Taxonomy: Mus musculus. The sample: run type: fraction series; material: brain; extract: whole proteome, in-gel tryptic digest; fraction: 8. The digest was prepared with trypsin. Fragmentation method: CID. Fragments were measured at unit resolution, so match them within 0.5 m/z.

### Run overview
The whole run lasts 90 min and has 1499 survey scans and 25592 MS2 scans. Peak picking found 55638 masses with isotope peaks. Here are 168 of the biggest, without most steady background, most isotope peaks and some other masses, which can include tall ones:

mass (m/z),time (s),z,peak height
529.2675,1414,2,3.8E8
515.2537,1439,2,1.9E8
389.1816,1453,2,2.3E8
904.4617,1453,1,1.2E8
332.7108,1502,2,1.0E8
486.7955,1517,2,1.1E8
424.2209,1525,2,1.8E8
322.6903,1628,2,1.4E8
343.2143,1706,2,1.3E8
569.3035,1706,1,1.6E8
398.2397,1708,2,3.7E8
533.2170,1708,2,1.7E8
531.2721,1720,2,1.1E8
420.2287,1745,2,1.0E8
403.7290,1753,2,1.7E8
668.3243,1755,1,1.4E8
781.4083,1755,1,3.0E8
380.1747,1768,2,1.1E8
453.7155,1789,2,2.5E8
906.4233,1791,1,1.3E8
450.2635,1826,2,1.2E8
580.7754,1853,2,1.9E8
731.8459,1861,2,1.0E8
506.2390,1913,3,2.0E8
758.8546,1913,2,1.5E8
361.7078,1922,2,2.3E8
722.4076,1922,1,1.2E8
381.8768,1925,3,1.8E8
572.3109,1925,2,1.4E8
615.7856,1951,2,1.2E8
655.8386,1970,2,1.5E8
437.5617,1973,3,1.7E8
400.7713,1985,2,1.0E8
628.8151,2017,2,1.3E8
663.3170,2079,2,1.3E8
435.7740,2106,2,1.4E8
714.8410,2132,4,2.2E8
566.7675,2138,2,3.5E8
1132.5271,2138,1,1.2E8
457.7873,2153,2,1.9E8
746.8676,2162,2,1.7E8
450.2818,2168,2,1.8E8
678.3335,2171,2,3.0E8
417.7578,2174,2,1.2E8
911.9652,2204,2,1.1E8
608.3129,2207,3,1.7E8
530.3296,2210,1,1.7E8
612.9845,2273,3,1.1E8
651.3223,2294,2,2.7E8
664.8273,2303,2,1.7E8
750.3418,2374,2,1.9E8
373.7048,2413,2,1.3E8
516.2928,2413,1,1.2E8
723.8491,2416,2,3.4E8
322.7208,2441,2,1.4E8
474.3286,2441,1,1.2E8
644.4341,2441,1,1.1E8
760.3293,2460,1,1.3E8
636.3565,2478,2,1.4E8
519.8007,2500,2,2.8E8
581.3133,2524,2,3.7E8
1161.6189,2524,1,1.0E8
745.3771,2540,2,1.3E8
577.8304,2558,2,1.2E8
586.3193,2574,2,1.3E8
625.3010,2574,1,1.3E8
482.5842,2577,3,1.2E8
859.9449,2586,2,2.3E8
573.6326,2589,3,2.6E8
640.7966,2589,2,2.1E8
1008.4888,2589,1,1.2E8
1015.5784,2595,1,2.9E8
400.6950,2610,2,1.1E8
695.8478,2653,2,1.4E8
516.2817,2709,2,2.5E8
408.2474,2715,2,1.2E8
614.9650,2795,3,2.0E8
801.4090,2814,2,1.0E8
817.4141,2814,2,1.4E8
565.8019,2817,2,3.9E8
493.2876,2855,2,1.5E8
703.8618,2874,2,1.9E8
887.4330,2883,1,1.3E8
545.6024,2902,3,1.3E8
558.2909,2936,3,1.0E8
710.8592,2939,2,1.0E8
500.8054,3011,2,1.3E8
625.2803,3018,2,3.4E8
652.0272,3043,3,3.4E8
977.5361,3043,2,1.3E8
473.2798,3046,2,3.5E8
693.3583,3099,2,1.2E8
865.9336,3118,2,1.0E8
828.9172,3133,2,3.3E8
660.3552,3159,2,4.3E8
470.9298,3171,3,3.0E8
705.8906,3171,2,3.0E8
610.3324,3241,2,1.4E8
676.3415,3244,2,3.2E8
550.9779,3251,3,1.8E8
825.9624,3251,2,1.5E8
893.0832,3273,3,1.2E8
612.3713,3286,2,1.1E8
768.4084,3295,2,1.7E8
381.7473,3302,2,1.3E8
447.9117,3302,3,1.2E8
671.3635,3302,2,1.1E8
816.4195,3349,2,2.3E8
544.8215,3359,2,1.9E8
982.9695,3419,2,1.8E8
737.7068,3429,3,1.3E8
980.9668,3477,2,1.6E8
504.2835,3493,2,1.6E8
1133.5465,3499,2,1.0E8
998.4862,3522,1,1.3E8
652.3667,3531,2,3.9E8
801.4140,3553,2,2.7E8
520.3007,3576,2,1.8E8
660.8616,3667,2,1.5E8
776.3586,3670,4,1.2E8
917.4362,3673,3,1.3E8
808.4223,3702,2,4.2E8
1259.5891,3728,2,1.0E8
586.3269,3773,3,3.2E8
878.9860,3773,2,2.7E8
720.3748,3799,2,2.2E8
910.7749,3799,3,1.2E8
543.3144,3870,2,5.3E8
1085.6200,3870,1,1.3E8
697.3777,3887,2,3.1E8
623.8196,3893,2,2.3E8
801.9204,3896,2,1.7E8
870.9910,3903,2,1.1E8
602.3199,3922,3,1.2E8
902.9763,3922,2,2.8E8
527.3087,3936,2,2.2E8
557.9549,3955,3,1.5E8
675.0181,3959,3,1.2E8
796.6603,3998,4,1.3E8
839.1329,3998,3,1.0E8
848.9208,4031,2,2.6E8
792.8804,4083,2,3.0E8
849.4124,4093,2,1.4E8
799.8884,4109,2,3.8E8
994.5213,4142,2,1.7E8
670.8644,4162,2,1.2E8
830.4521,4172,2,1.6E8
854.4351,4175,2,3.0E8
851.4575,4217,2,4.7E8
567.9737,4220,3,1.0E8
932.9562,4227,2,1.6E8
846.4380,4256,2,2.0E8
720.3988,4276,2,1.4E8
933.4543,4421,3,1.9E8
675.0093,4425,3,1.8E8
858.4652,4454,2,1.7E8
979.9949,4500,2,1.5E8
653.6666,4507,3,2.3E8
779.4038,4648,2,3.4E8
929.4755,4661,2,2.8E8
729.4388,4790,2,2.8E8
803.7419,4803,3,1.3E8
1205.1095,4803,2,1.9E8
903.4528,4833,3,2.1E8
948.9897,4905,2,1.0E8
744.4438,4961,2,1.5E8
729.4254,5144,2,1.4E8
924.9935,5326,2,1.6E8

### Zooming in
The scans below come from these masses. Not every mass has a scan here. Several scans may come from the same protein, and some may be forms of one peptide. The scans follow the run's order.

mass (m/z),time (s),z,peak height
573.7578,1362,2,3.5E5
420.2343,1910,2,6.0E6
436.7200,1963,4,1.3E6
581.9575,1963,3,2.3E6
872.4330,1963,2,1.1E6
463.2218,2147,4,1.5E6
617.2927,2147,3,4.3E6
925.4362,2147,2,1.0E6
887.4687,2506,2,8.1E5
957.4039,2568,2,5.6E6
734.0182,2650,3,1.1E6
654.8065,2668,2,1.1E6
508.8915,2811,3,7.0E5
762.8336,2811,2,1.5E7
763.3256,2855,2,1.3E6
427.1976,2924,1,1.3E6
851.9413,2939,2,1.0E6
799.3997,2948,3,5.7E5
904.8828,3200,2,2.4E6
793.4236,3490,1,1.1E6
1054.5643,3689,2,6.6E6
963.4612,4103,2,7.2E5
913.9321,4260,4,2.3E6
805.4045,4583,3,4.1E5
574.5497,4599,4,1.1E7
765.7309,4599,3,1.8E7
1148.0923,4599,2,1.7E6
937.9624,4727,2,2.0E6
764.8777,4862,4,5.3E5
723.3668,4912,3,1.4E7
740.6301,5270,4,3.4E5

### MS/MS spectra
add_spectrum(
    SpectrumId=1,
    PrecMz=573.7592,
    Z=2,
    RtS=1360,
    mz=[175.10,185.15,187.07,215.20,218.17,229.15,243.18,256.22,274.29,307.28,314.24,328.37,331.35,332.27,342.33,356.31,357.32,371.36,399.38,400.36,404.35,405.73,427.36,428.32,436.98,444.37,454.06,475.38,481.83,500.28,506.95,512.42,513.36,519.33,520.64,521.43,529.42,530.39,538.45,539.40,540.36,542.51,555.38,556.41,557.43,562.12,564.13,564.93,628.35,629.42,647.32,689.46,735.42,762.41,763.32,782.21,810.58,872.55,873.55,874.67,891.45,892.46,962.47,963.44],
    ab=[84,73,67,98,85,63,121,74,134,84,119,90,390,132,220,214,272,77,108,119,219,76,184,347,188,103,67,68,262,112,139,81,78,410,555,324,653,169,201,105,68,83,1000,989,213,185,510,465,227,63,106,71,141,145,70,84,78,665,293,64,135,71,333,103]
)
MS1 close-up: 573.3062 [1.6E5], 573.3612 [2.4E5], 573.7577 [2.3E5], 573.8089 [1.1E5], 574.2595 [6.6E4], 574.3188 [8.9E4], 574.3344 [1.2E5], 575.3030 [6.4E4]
Assignment: ALAEDQPDC(cam)K
Reliability: 0.99
Fragment assignments:
307.28	y2+
519.33	y4+
647.32	y5+
762.41	y6+
891.45	y7+
962.47	y8+
481.83	y8++
538.45	y9++
185.15	b2+
256.22	b3+
500.28	b5+
628.35	b6+
357.32	a4+
763.32	y6+ isotope
892.46	y7+ isotope
963.44	y8+ isotope

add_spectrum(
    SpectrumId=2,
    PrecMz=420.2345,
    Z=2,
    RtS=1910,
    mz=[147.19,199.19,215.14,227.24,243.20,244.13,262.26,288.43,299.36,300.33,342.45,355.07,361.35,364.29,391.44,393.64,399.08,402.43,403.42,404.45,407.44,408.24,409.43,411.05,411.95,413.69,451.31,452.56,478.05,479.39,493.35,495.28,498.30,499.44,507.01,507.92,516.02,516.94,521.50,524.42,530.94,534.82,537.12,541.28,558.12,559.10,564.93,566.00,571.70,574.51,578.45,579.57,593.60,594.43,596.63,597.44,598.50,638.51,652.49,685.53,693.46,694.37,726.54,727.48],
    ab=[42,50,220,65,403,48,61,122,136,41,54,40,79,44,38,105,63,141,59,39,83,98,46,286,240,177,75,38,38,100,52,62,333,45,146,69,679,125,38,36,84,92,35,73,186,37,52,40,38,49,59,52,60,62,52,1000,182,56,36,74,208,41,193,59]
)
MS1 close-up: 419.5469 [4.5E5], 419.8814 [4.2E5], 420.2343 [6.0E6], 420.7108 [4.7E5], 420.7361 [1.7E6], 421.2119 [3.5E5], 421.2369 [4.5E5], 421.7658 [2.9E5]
Assignment: EIVHDVK
Reliability: 0.85
Fragment assignments:
147.19	y1+
361.35	y3+
498.30	y4+
597.44	y5+
299.36	y5++
243.20	b2+
479.39	b4+
594.43	b5+
693.46	b6+
215.14	a2+
451.31	a4+
499.44	y4+ isotope
598.50	y5+ isotope
694.37	b6+ isotope

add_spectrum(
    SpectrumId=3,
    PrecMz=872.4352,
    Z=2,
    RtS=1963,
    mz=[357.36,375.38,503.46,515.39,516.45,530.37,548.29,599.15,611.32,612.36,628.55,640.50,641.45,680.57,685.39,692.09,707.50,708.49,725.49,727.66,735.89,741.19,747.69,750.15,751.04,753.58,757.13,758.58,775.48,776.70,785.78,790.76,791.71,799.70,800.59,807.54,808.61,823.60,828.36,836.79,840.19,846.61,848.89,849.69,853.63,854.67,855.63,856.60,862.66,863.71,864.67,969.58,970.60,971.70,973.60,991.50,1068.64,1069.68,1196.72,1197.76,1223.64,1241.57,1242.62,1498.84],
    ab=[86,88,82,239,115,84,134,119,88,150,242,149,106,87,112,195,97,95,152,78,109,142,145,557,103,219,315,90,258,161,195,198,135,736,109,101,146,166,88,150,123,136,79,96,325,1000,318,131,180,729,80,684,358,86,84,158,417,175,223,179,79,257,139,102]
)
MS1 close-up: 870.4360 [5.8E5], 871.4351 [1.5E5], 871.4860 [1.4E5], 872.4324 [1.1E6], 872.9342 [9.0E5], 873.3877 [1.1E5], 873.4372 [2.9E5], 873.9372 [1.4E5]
Assignment: MTEADKVSELHQEVK
Reliability: 0.99
Fragment assignments:
375.38	y3+
503.46	y4+
640.50	y5+
753.58	y6+
969.58	y8+
1068.64	y9+
1196.72	y10+
599.15	y10++
692.09	y12++
548.29	b5+
775.48	b7+
991.50	b9+
1241.57	b11+
685.39	b12++
1498.84	b13+
750.15	b13++
799.70	b14++
1223.64	b11-H2O+
863.71	prec-H2O++
970.60	y8+ isotope
1069.68	y9+ isotope
1197.76	y10+ isotope
1242.62	b11+ isotope

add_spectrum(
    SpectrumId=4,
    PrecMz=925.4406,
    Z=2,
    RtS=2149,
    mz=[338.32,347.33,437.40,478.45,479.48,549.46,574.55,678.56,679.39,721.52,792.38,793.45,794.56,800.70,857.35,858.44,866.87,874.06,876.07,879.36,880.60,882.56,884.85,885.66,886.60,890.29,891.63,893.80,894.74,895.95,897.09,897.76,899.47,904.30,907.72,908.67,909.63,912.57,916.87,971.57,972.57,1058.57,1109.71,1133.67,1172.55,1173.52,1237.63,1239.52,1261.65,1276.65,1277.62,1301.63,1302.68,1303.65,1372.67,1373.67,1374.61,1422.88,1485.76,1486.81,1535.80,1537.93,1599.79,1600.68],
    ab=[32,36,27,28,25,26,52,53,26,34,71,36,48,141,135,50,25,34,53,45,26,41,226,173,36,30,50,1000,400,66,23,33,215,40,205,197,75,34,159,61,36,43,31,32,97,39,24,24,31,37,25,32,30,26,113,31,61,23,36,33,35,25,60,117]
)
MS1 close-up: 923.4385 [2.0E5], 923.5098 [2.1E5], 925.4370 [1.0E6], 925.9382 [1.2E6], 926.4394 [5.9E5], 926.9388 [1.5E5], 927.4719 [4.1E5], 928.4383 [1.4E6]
Assignment: HLNLAENSSYM(ox)HVYR
Reliability: 0.99
Fragment assignments:
338.32	y2+
437.40	y3+
574.55	y4+
721.52	y5+
884.85	y6+
971.57	y7+
1058.57	y8+
1172.55	y9+
1301.63	y10+
1372.67	y11+
1485.76	y12+
1599.79	y13+
800.70	y13++
857.35	y14++
478.45	b4+
549.46	b5+
678.56	b6+
792.38	b7+
879.36	b8+
1276.65	b11+
347.33	b3-H2O+
679.39	b6+ isotope
793.45	b7+ isotope
972.57	y7+ isotope
1173.52	y9+ isotope
1277.62	b11+ isotope
1302.68	y10+ isotope
1373.67	y11+ isotope
1486.81	y12+ isotope

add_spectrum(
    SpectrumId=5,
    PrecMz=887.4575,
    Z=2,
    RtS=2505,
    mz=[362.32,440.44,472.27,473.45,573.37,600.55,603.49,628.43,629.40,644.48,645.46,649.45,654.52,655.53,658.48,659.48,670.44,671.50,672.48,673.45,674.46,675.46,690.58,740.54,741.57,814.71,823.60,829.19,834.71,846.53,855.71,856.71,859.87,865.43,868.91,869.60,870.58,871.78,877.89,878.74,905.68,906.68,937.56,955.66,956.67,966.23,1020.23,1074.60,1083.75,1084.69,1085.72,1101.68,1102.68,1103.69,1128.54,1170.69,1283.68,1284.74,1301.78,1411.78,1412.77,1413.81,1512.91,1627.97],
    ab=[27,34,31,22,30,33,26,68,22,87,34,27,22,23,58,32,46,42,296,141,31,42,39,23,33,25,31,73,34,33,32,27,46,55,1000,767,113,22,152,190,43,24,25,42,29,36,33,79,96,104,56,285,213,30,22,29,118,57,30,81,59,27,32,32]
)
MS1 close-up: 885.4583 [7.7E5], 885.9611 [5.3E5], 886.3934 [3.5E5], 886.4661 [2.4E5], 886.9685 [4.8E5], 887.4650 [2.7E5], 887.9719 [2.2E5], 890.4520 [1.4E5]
Assignment: RWETVPVSQSLQTNK selected as M+1
Reliability: 0.50
Could also be: RWETVPVSQSLQTN(deam)K 0.20; RWETVPVSQSLQ(deam)TNK 0.15
Fragment assignments, assuming the first:
362.32	y3+
603.49	y5+
690.58	y6+
905.68	y8+
1101.68	y10+
1301.78	y12+
573.37	b4+
672.48	b5+
868.91	b7+
955.66	b8+
1083.75	b9+
1170.69	b10+
1283.68	b11+
1411.78	b12+
1512.91	b13+
1084.69	y10-NH3+
654.52	b5-H2O+
655.53	b5-NH3+
937.56	b8-H2O+
644.48	a5+
741.57	a6+
877.89	prec-H2O++
673.45	b5+ isotope
906.68	y8+ isotope
956.67	b8+ isotope
1085.72	y10-NH3+ isotope
1102.68	y10+ isotope

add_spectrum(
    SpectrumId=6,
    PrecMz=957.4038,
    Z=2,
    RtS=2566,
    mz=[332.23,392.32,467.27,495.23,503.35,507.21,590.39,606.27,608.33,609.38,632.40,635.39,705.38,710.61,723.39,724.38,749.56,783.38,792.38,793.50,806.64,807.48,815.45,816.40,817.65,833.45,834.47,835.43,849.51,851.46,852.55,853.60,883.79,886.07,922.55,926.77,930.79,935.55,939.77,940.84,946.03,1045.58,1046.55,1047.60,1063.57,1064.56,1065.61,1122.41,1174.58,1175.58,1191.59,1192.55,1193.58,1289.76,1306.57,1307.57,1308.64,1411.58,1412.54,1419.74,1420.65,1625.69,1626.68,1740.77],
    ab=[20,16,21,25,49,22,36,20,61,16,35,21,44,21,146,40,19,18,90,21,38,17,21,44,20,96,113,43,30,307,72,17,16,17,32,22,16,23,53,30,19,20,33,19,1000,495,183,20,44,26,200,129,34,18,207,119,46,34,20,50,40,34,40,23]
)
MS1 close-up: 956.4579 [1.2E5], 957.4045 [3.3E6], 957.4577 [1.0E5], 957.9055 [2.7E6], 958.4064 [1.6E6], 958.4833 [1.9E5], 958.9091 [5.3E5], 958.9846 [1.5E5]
Assignment: TDDYLDQPC(pam)C(cam)ETINR
Reliability: 0.75
Fragment assignments:
503.35	y4+
632.40	y5+
792.38	y6+
1063.57	y8+
1191.59	y9+
1306.57	y10+
1419.74	y11+
710.61	y11++
849.51	y13++
495.23	b4+
608.33	b5+
723.39	b6+
851.46	b7+
1122.41	b9+
1411.58	b11+
1625.69	b13+
1045.58	y8-H2O+
1046.55	y8-NH3+
1174.58	y9-NH3+
590.39	b5-H2O+
705.38	b6-H2O+
833.45	b7-H2O+
834.47	b7-NH3+
467.27	a4+
609.38	b5+ isotope
724.38	b6+ isotope
793.50	y6+ isotope
835.43	b7-NH3+ isotope
852.55	b7+ isotope
1047.60	y8-NH3+ isotope
1064.56	y8+ isotope
1175.58	y9-NH3+ isotope
1192.55	y9+ isotope
1307.57	y10+ isotope
1412.54	b11+ isotope
1420.65	y11+ isotope
1626.68	b13+ isotope

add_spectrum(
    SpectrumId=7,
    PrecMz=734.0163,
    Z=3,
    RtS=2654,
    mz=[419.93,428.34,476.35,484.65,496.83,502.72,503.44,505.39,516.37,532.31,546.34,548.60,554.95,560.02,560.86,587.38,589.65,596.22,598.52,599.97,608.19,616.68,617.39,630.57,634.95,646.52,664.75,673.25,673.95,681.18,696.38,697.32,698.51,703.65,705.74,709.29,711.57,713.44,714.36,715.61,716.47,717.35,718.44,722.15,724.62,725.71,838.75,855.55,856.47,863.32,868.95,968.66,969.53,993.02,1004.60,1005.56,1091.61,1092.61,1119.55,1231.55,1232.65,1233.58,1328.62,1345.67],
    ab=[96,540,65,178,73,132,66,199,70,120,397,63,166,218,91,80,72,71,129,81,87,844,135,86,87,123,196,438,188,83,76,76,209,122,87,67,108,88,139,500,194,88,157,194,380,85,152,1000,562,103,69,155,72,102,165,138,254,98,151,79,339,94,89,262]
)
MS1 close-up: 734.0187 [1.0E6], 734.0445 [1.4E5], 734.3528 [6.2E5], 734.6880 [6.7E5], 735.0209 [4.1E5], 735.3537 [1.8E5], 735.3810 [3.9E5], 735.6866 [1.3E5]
Assignment: NTNDAN(deam)SC(cam)QIIIPQNQVNR
Reliability: 0.30
Could also be: NTN(deam)DANSC(cam)QIIIPQNQVNR 0.30; NTNDANSC(cam)Q(deam)IIIPQNQVNR 0.20; N(deam)TNDANSC(cam)QIIIPQNQVNR 0.10
Fragment assignments, assuming the first:
630.57	y5+
855.55	y7+
968.66	y8+
993.02	y17++
718.44	b7+
1119.55	b10+
1232.65	b11+
616.68	b11++
1345.67	b12+
673.25	b12++
722.15	b13++
1004.60	b18-H2O++
428.34	y7++ or b4-NH3+
856.47	y7+ isotope
969.53	y8+ isotope
1233.58	b11+ isotope

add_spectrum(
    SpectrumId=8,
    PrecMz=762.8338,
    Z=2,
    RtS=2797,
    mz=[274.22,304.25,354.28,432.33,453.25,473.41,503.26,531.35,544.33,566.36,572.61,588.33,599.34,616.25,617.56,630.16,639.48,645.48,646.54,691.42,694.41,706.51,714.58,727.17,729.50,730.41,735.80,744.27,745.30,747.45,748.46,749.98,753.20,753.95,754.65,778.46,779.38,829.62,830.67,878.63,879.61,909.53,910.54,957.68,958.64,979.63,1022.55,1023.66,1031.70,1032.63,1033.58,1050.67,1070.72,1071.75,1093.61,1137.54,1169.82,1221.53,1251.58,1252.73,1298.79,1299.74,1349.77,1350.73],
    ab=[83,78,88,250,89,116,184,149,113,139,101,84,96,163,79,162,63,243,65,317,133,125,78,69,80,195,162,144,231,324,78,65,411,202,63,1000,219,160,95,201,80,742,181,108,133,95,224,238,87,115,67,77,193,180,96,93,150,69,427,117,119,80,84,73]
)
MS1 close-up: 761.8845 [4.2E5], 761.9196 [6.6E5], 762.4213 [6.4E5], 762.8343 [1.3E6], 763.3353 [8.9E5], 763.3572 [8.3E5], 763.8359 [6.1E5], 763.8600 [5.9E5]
Assignment: LC(cam)NDLMSC(cam)VQER
Reliability: 0.99
Fragment assignments:
304.25	y2+
432.33	y3+
531.35	y4+
691.42	y5+
778.46	y6+
909.53	y7+
1022.55	y8+
1137.54	y9+
1251.58	y10+
706.51	y11++
274.22	b2+
503.26	b4+
616.25	b5+
747.45	b6+
1093.61	b9+
1221.53	b10+
617.56	y10-H2O++
599.34	b5-NH3+
729.50	b6-H2O+
730.41	b6-NH3+
588.33	a5+
753.95	prec-H2O++
748.46	b6+ isotope
779.38	y6+ isotope
910.54	y7+ isotope
1252.73	y10+ isotope

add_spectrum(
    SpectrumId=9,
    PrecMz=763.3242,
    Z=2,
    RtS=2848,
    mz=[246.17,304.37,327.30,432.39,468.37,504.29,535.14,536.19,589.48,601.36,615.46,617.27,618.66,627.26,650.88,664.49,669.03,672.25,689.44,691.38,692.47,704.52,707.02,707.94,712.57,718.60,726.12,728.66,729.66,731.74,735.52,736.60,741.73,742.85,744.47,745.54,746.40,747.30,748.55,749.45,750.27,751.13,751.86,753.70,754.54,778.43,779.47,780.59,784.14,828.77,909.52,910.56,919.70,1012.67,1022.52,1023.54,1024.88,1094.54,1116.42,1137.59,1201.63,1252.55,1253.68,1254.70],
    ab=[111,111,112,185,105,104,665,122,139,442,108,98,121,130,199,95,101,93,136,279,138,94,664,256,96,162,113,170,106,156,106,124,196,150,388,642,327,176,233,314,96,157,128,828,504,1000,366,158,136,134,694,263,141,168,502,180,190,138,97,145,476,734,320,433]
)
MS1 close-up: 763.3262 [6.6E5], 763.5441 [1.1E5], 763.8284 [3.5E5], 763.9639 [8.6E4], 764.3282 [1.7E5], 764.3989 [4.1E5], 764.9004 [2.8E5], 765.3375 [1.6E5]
Against scan 8, the neutral mass is about 0.98 Da heavier. The peaks in common include that scan's y2+, y3+, y5+, y6+, y7+, y8+ and y9+.
Assignment: LC(cam)N(deam)DLMSC(cam)VQER
Reliability: 0.99
Fragment assignments:
304.37	y2+
432.39	y3+
691.38	y5+
778.43	y6+
909.52	y7+
1022.52	y8+
1137.59	y9+
1252.55	y10+
707.02	y11++
504.29	b4+
617.27	b5+
748.55	b6+
1094.54	b9+
246.17	a2+
589.48	a5+
692.47	y5+ isotope
779.47	y6+ isotope
910.56	y7+ isotope
1023.54	y8+ isotope
1253.68	y10+ isotope

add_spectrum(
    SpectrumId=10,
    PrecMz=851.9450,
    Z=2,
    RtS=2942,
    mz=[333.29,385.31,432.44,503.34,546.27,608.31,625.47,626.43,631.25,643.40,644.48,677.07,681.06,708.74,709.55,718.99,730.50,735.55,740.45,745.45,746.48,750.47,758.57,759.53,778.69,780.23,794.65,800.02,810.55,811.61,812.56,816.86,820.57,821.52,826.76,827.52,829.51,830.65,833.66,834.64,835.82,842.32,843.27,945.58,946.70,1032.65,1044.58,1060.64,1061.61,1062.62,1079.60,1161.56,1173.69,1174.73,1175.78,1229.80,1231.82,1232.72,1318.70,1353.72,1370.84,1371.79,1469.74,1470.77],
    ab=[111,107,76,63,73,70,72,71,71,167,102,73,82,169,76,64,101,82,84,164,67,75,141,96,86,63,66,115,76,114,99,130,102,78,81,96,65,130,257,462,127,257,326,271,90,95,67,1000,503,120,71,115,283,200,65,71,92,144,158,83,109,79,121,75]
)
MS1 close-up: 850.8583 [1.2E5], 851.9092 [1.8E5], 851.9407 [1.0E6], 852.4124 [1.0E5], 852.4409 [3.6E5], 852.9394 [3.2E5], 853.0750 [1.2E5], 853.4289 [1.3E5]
Assignment: WTNQLN(deam)SLNQAVVSK
Reliability: 0.80
Could also be: WTNQLNSLN(deam)QAVVSK 0.15
Fragment assignments, assuming the first:
333.29	y3+
432.44	y4+
503.34	y5+
745.45	y7+
945.58	y9+
1060.64	y10+
1173.69	y11+
708.74	y13++
643.40	b5+
1370.84	b12+
1469.74	b13+
385.31	b3-NH3+
625.47	b5-H2O+
740.45	b6-H2O+
827.52	b7-H2O+
1353.72	b12-NH3+
730.50	a6+
1044.58	a9+
843.27	prec-H2O++
746.48	y7+ isotope
946.70	y9+ isotope
1061.61	y10+ isotope
1174.73	y11+ isotope
1371.79	b12+ isotope
1470.77	b13+ isotope

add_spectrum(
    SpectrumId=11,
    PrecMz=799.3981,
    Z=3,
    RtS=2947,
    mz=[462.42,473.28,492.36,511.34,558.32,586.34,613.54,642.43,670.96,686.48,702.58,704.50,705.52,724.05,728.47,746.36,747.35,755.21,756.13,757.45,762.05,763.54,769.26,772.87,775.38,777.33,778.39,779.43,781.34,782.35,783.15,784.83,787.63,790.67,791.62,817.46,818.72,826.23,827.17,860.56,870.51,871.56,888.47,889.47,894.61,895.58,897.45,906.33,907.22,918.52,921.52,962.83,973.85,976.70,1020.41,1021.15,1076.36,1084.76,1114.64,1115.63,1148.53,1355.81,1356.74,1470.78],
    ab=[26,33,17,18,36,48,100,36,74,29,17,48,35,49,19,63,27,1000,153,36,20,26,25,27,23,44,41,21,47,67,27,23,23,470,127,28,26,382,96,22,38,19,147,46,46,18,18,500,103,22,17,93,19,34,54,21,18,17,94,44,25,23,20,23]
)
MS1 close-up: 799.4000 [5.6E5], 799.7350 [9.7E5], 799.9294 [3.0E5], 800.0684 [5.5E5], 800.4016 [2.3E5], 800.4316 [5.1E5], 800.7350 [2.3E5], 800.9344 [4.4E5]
Assignment: LDEDLC(cam)AAPAN(deam)GGSVSRPPVTLR
Reliability: 0.90
Fragment assignments:
613.54	y12++
670.96	y13++
755.21	y15++
790.67	y16++
826.23	y17++
962.83	y19++
473.28	b4+
746.36	b6+
817.46	b7+
888.47	b8+
870.51	b8-H2O+
906.33	y18++ or b18++
747.35	b6+ isotope
871.56	b8-H2O+ isotope
889.47	b8+ isotope

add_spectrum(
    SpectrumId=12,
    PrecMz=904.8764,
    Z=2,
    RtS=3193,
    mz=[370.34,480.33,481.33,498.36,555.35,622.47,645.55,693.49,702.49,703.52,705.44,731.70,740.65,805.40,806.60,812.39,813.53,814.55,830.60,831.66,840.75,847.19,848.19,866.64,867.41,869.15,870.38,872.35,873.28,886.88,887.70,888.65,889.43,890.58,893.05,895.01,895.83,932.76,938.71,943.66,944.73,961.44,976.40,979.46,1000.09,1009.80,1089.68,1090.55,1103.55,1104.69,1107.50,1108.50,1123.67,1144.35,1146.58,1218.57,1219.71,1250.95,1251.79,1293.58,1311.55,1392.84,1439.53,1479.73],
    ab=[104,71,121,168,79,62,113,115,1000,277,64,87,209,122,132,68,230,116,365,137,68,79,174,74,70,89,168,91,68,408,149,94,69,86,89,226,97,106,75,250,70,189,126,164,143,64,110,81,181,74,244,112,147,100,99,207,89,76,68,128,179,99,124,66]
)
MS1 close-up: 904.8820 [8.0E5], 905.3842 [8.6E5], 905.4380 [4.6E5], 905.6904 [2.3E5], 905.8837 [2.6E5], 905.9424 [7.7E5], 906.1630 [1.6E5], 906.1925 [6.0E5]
Assignment: no peptide assigned

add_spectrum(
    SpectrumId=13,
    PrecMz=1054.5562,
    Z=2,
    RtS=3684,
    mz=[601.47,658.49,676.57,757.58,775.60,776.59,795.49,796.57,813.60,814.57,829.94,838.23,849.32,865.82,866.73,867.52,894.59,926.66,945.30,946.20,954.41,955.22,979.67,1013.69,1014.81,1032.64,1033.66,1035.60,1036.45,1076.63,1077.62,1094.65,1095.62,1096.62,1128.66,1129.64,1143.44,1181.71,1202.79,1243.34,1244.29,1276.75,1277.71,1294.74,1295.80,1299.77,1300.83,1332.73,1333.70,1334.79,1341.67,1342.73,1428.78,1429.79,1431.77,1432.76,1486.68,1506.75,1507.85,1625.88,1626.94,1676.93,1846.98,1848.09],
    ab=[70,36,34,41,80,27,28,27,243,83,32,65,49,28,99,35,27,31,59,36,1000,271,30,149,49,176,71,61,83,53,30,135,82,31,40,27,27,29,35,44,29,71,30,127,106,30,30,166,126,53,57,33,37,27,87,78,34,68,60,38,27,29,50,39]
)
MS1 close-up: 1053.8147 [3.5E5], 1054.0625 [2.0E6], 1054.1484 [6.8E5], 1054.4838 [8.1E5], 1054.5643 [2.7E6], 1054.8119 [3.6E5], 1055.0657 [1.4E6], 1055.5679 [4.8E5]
Assignment: TVPLAGHVGFDSLPDQLVNK selected as M+1
Reliability: 0.85
Fragment assignments:
601.47	y5+
926.66	y8+
1013.69	y9+
1128.66	y10+
1332.73	y12+
1431.77	y13+
1625.88	y15+
954.41	y18++
676.57	b7+
775.60	b8+
979.67	b10+
1094.65	b11+
1181.71	b12+
1294.74	b13+
1506.75	b15+
1846.98	b18+
795.49	y7-H2O+
658.49	b7-H2O+
757.58	b8-H2O+
1076.63	b11-H2O+
1276.75	b13-H2O+
813.60	y7+ or y15++
776.59	b8+ isotope
1014.81	y9+ isotope
1077.62	b11-H2O+ isotope
1095.62	b11+ isotope
1129.64	y10+ isotope
1277.71	b13-H2O+ isotope
1295.80	b13+ isotope
1333.70	y12+ isotope
1432.76	y13+ isotope
1507.85	b15+ isotope
1626.94	y15+ isotope
1848.09	b18+ isotope

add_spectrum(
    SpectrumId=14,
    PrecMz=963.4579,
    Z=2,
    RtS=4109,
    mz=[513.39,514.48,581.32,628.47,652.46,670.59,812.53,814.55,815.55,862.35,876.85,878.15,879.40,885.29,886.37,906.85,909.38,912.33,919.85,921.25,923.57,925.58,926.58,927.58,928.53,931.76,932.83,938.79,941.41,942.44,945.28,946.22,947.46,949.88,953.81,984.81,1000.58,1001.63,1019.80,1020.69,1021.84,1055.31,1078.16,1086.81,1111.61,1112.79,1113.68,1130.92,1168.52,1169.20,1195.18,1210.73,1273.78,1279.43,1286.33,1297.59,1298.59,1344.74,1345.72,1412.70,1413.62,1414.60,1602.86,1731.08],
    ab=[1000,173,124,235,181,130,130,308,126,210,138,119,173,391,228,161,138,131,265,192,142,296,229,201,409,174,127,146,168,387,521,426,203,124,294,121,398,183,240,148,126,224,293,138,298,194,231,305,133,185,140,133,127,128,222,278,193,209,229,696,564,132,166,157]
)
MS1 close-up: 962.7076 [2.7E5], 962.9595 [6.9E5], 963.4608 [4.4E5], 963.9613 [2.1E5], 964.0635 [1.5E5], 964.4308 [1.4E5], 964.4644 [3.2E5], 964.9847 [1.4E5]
Assignment: GHEGSIAC(cam)LWWDPIQR selected as M+1
Reliability: 0.99
Fragment assignments:
513.39	y4+
628.47	y5+
814.55	y6+
1000.58	y7+
1113.68	y8+
1273.78	y9+
1344.74	y10+
581.32	b6+
652.46	b7+
812.53	b8+
925.58	b9+
1111.61	b10+
1297.59	b11+
1412.70	b12+
514.48	y4+ isotope
815.55	y6+ isotope
1001.63	y7+ isotope
1112.79	b10+ isotope
1298.59	b11+ isotope
1413.62	b12+ isotope

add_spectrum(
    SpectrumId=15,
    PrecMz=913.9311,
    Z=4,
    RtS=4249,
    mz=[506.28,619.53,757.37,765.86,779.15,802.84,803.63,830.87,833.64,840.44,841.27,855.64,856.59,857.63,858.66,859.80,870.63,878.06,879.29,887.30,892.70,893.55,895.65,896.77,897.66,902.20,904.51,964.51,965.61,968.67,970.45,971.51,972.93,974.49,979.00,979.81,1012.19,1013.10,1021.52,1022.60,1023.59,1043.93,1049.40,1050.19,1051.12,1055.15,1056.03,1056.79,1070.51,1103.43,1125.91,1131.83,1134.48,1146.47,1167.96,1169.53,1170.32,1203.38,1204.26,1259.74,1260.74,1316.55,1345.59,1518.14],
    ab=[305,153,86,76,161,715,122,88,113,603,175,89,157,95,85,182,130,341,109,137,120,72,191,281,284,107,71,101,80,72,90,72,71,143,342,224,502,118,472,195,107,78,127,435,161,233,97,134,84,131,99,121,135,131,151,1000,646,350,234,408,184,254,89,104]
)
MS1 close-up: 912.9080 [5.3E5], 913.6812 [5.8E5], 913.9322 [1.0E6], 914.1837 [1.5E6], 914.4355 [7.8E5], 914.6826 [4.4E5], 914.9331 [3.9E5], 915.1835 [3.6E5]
Assignment: AIVDC(cam)GFEHPSEVQHEC(cam)IPQAILGMDVLC(cam)QAK selected as M+1
Reliability: 0.50
Could also be: AIVDC(cam)GFEHPSEVQHEC(cam)IPQ(deam)AILGMDVLC(cam)QAK 0.25; AIVDC(cam)GFEHPSEVQ(deam)HEC(cam)IPQAILGMDVLC(cam)QAK 0.05
Fragment assignments, assuming the first:
506.28	y4+
619.53	y5+
833.64	y7+
964.51	y8+
1021.52	y9+
1134.48	y10+
1055.15	b18++
1103.43	b19++
1167.96	b20++
1203.38	b21++
802.84	b21+++
1259.74	b22++
840.44	b22+++
1316.55	b23++
878.06	b23+++
979.00	b26+++
1012.19	b27+++
1169.53	b31+++
965.61	y8+ isotope
1022.60	y9+ isotope

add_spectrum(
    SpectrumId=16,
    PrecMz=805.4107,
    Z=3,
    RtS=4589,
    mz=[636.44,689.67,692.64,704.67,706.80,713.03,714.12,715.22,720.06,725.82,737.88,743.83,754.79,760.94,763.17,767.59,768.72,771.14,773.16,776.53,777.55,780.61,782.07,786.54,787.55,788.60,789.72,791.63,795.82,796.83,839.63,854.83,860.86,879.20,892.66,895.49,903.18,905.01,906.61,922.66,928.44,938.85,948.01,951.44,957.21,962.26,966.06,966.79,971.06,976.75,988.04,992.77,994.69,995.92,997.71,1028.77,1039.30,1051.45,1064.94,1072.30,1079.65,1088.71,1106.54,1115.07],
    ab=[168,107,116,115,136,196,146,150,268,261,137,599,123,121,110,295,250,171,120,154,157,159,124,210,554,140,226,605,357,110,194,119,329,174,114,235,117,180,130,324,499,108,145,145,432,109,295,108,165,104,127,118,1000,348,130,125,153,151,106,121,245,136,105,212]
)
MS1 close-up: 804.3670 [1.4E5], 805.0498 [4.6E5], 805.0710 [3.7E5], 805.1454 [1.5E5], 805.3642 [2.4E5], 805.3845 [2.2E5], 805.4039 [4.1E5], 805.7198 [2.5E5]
Assignment: IAAGLGSSYSGSMLLFDGLGGHFR selected as M+1
Reliability: 0.55
Fragment assignments:
879.20	y16++
922.66	y17++
966.06	y18++
994.69	y19++
1079.65	y21++
1115.07	y22++
743.83	y22+++
1051.45	b12+ or y20++

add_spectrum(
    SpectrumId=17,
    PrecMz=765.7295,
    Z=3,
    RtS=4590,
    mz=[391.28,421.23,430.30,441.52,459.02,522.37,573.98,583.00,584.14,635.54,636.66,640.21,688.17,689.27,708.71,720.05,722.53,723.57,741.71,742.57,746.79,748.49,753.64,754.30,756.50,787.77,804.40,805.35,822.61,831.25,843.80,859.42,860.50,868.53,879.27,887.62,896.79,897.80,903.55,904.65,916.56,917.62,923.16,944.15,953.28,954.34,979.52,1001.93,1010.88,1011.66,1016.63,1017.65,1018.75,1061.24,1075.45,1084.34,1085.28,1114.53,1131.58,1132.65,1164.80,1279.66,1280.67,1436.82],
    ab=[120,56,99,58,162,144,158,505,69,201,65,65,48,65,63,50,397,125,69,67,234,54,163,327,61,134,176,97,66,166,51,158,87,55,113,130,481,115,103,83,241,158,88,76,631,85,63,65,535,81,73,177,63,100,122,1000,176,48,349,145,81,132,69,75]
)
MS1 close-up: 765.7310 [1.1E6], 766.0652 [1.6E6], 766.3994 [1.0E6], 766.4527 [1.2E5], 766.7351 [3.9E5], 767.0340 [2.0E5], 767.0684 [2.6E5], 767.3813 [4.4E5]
Assignment: KFDLGQDVIDFTGHSLALYR
Reliability: 0.99
Fragment assignments:
522.37	y4+
635.54	y5+
722.53	y6+
430.30	y7++
916.56	y8+
1017.65	y9+
1164.80	y10+
583.00	y10++
1279.66	y11+
746.79	y13++
896.79	y16++
953.28	y17++
1010.88	y18++
1084.34	y19++
391.28	b3+
689.27	b6+
804.40	b7+
903.55	b8+
1016.63	b9+
1131.58	b10+
1436.82	b13+
787.77	b14++
831.25	b15++
923.16	b17++
979.52	b18++
1061.24	b19++
573.98	y10-H2O++
944.15	y17-H2O++
459.02	y8++ or y12-H2O+++
887.62	b16++ or y16-H2O++
636.66	y5+ isotope
723.57	y6+ isotope
805.35	b7+ isotope
917.62	y8+ isotope
1018.75	y9+ isotope
1132.65	b10+ isotope
1280.67	y11+ isotope

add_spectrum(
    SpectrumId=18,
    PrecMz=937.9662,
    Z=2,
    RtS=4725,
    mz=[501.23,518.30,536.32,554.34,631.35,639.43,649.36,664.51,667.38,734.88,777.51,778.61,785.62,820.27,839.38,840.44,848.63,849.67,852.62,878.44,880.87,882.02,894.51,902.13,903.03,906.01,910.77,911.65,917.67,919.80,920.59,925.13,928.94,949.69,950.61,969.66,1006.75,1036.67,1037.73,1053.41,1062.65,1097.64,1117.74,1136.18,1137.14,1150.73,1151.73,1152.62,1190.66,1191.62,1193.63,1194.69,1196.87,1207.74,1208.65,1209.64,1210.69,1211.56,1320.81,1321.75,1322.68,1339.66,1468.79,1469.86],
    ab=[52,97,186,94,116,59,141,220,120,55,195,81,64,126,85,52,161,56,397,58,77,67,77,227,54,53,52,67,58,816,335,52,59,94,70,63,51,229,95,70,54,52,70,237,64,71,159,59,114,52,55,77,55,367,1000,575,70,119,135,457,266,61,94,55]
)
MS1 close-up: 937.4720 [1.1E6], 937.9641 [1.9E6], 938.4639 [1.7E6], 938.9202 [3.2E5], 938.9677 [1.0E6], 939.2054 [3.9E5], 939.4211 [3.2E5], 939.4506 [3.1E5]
Assignment: M(ox)ASTFIGN(deam)STAIQELFK
Reliability: 0.95
Fragment assignments:
664.51	y5+
777.51	y6+
848.63	y7+
949.69	y8+
1036.67	y9+
1151.73	y10+
1208.65	y11+
1321.75	y12+
1468.79	y13+
785.62	y14++
554.34	b5+
667.38	b6+
839.38	b8+
1211.56	b12+
1339.66	b13+
518.30	y4-H2O+
1190.66	y11-H2O+
649.36	b6-H2O+
1193.63	b12-H2O+
1194.69	b12-NH3+
639.43	a6+
536.32	b5-H2O+ or y4+
778.61	y6+ isotope
840.44	b8+ isotope
849.67	y7+ isotope
950.61	y8+ isotope
1037.73	y9+ isotope
1152.62	y10+ isotope
1209.64	y11+ isotope
1469.86	y13+ isotope

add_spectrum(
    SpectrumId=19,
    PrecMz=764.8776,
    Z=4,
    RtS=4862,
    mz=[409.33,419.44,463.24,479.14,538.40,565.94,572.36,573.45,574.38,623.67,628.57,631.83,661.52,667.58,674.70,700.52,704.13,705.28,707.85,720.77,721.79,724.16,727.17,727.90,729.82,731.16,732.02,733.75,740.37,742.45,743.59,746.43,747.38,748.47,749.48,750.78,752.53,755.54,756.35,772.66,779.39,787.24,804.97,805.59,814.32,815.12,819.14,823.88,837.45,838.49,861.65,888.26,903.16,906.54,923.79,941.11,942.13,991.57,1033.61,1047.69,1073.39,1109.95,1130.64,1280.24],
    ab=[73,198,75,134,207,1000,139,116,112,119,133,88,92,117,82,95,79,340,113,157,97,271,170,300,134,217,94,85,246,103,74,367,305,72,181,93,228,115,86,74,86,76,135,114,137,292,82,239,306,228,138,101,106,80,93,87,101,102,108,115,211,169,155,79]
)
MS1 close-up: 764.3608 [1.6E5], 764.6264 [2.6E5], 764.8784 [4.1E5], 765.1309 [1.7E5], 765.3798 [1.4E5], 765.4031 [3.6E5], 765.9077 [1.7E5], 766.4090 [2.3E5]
Assignment: LFAPAQSQDDPYLSIYDPPVPDFTVMK selected as M+2
Reliability: 0.90
Fragment assignments:
740.37	y6+
837.45	y7+
419.44	y7++
1033.61	y9+
1130.64	y10+
565.94	y10++
705.28	y12++
804.97	y14++
861.65	y15++
991.57	y17++
1073.39	b10+
724.16	b13++
823.88	b15++
1109.95	b20++
815.12	b15-H2O++
1280.24	b23-H2O++

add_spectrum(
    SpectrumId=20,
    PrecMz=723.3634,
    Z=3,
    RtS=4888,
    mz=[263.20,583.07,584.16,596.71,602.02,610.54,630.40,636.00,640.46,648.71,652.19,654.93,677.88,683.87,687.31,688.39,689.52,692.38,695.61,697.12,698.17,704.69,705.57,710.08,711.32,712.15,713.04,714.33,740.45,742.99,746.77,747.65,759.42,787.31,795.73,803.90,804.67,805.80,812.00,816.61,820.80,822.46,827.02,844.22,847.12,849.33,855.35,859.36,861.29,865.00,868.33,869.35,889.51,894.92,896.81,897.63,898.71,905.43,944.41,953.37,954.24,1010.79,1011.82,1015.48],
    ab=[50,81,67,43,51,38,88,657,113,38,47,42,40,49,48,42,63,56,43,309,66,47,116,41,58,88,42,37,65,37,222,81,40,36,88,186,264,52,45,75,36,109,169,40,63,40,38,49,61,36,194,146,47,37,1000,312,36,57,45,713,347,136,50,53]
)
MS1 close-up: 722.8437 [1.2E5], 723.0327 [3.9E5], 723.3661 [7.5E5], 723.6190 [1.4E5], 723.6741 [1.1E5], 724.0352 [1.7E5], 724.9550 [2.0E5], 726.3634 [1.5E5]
Compared with scan 17, the neutral mass is about 127.10 Da lighter. The peaks in common include scan 17's y10++, y13++, y16++, y17++ and y18++. Shifted by that mass: that scan's b9+ to 889.51 (b8+ here).
Assignment: FDLGQ(deam)DVIDFTGHSLALYR
Reliability: 0.90
Fragment assignments:
583.07	y10++
640.46	y11++
697.12	y12++
746.77	y13++
803.90	y14++
868.33	y15++
896.81	y16++
953.37	y17++
636.00	y17+++
1010.79	y18++
263.20	b2+
889.51	b8+

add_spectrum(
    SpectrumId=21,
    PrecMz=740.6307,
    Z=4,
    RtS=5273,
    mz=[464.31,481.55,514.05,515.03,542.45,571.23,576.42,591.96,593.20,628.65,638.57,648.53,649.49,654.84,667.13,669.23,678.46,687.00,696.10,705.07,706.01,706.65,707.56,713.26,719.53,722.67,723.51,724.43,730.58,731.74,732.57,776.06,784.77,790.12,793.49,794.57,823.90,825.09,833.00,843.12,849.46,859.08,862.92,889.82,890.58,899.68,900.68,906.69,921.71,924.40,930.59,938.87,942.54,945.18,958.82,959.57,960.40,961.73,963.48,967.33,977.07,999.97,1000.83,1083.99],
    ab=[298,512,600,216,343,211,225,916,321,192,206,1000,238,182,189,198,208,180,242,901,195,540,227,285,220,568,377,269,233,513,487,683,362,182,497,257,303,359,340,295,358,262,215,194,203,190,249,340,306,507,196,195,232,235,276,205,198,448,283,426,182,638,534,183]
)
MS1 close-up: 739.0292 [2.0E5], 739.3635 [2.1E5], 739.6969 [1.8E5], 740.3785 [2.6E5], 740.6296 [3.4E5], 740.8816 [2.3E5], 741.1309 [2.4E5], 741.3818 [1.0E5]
Assignment: LGRPSLSSEVGVIIC(cam)DISNPASLDEMAK selected as M+1
Reliability: 0.75
Could also be: LGRPSLSSEVGVIIC(cam)DISN(deam)PASLDEMAK 0.25
Fragment assignments, assuming the first:
706.65	y6+
793.49	y7+
961.73	y9+
638.57	y12++
776.06	y14++
938.87	y17++
967.33	y18++
514.05	b10++
542.45	b11++
591.96	b12++
648.53	b13++
705.07	b14++
942.54	b18++
999.97	b19++
1083.99	b21++
576.42	y5-NH3+
696.10	y13++ or b14-H2O++
707.56	y6+ isotope
794.57	y7+ isotope

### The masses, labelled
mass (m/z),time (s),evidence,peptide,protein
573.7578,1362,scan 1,ALAEDQPDC(cam)K,Crppa
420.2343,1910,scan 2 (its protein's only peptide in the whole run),EIVHDVK,Aplp2 (rests on one peptide)
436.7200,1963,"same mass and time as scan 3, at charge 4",MTEADKVSELHQEVK,Pacsin1
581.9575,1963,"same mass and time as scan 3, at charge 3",MTEADKVSELHQEVK,Pacsin1
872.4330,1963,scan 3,MTEADKVSELHQEVK,Pacsin1
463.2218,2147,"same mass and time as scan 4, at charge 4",HLNLAENSSYM(ox)HVYR,Pacsin1
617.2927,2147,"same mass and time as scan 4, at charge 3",HLNLAENSSYM(ox)HVYR,Pacsin1
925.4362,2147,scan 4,HLNLAENSSYM(ox)HVYR,Pacsin1
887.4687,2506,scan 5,RWETVPVSQSLQTNK selected as M+1 (modification uncertain),Vps36
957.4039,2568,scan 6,TDDYLDQPC(pam)C(cam)ETINR (uncertain),"Gdi2, if the peptide is right"
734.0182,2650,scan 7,NTNDAN(deam)SC(cam)QIIIPQNQVNR (site uncertain),Gdi2 (or a close relative)
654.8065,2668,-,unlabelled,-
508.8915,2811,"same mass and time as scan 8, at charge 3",LC(cam)NDLMSC(cam)VQER,Pacsin1
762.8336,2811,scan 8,LC(cam)NDLMSC(cam)VQER,Pacsin1
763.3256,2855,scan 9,LC(cam)N(deam)DLMSC(cam)VQER,Pacsin1
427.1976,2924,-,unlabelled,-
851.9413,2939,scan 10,WTNQLN(deam)SLNQAVVSK (site uncertain),Cops2
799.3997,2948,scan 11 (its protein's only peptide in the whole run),LDEDLC(cam)AAPAN(deam)GGSVSRPPVTLR,Pcbp4 (rests on one peptide)
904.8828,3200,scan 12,unlabelled,-
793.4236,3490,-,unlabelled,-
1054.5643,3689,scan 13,TVPLAGHVGFDSLPDQLVNK selected as M+1,Septin6
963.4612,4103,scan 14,GHEGSIAC(cam)LWWDPIQR selected as M+1,Wdfy1
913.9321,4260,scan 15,AIVDC(cam)GFEHPSEVQHEC(cam)IPQAILGMDVLC(cam)QAK selected as M+1 (modification uncertain),Ddx39b (or a close relative)
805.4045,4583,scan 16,IAAGLGSSYSGSMLLFDGLGGHFR selected as M+1 (uncertain),"Mocs3, if the peptide is right"
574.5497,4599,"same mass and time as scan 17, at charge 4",KFDLGQDVIDFTGHSLALYR,Gdi2
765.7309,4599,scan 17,KFDLGQDVIDFTGHSLALYR,Gdi2
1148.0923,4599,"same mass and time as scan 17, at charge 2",KFDLGQDVIDFTGHSLALYR,Gdi2
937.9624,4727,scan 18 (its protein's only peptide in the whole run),M(ox)ASTFIGN(deam)STAIQELFK,Tubb6 (rests on one peptide)
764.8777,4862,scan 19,LFAPAQSQDDPYLSIYDPPVPDFTVMK selected as M+2,Mpi
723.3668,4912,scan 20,FDLGQ(deam)DVIDFTGHSLALYR,Gdi2
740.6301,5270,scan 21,LGRPSLSSEVGVIIC(cam)DISNPASLDEMAK selected as M+1 (uncertain),Sccpdh

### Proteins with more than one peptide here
- Scans 3, 4, 8 and 9: 3 peptides of Protein kinase C and casein kinase substrate in neurons protein 1 (Pacsin1, Q61644). These scans cover residues 35-46, 85-99 and 252-266 of its 441 residues.
- Scans 7, 17 and 20: 3 peptides of Rab GDP dissociation inhibitor beta (Gdi2, Q61598). These scans cover residues 174-193 and 310-328 of its 445 residues. 1 of the peptides could also come from a close relative. Scan 6 may belong here too.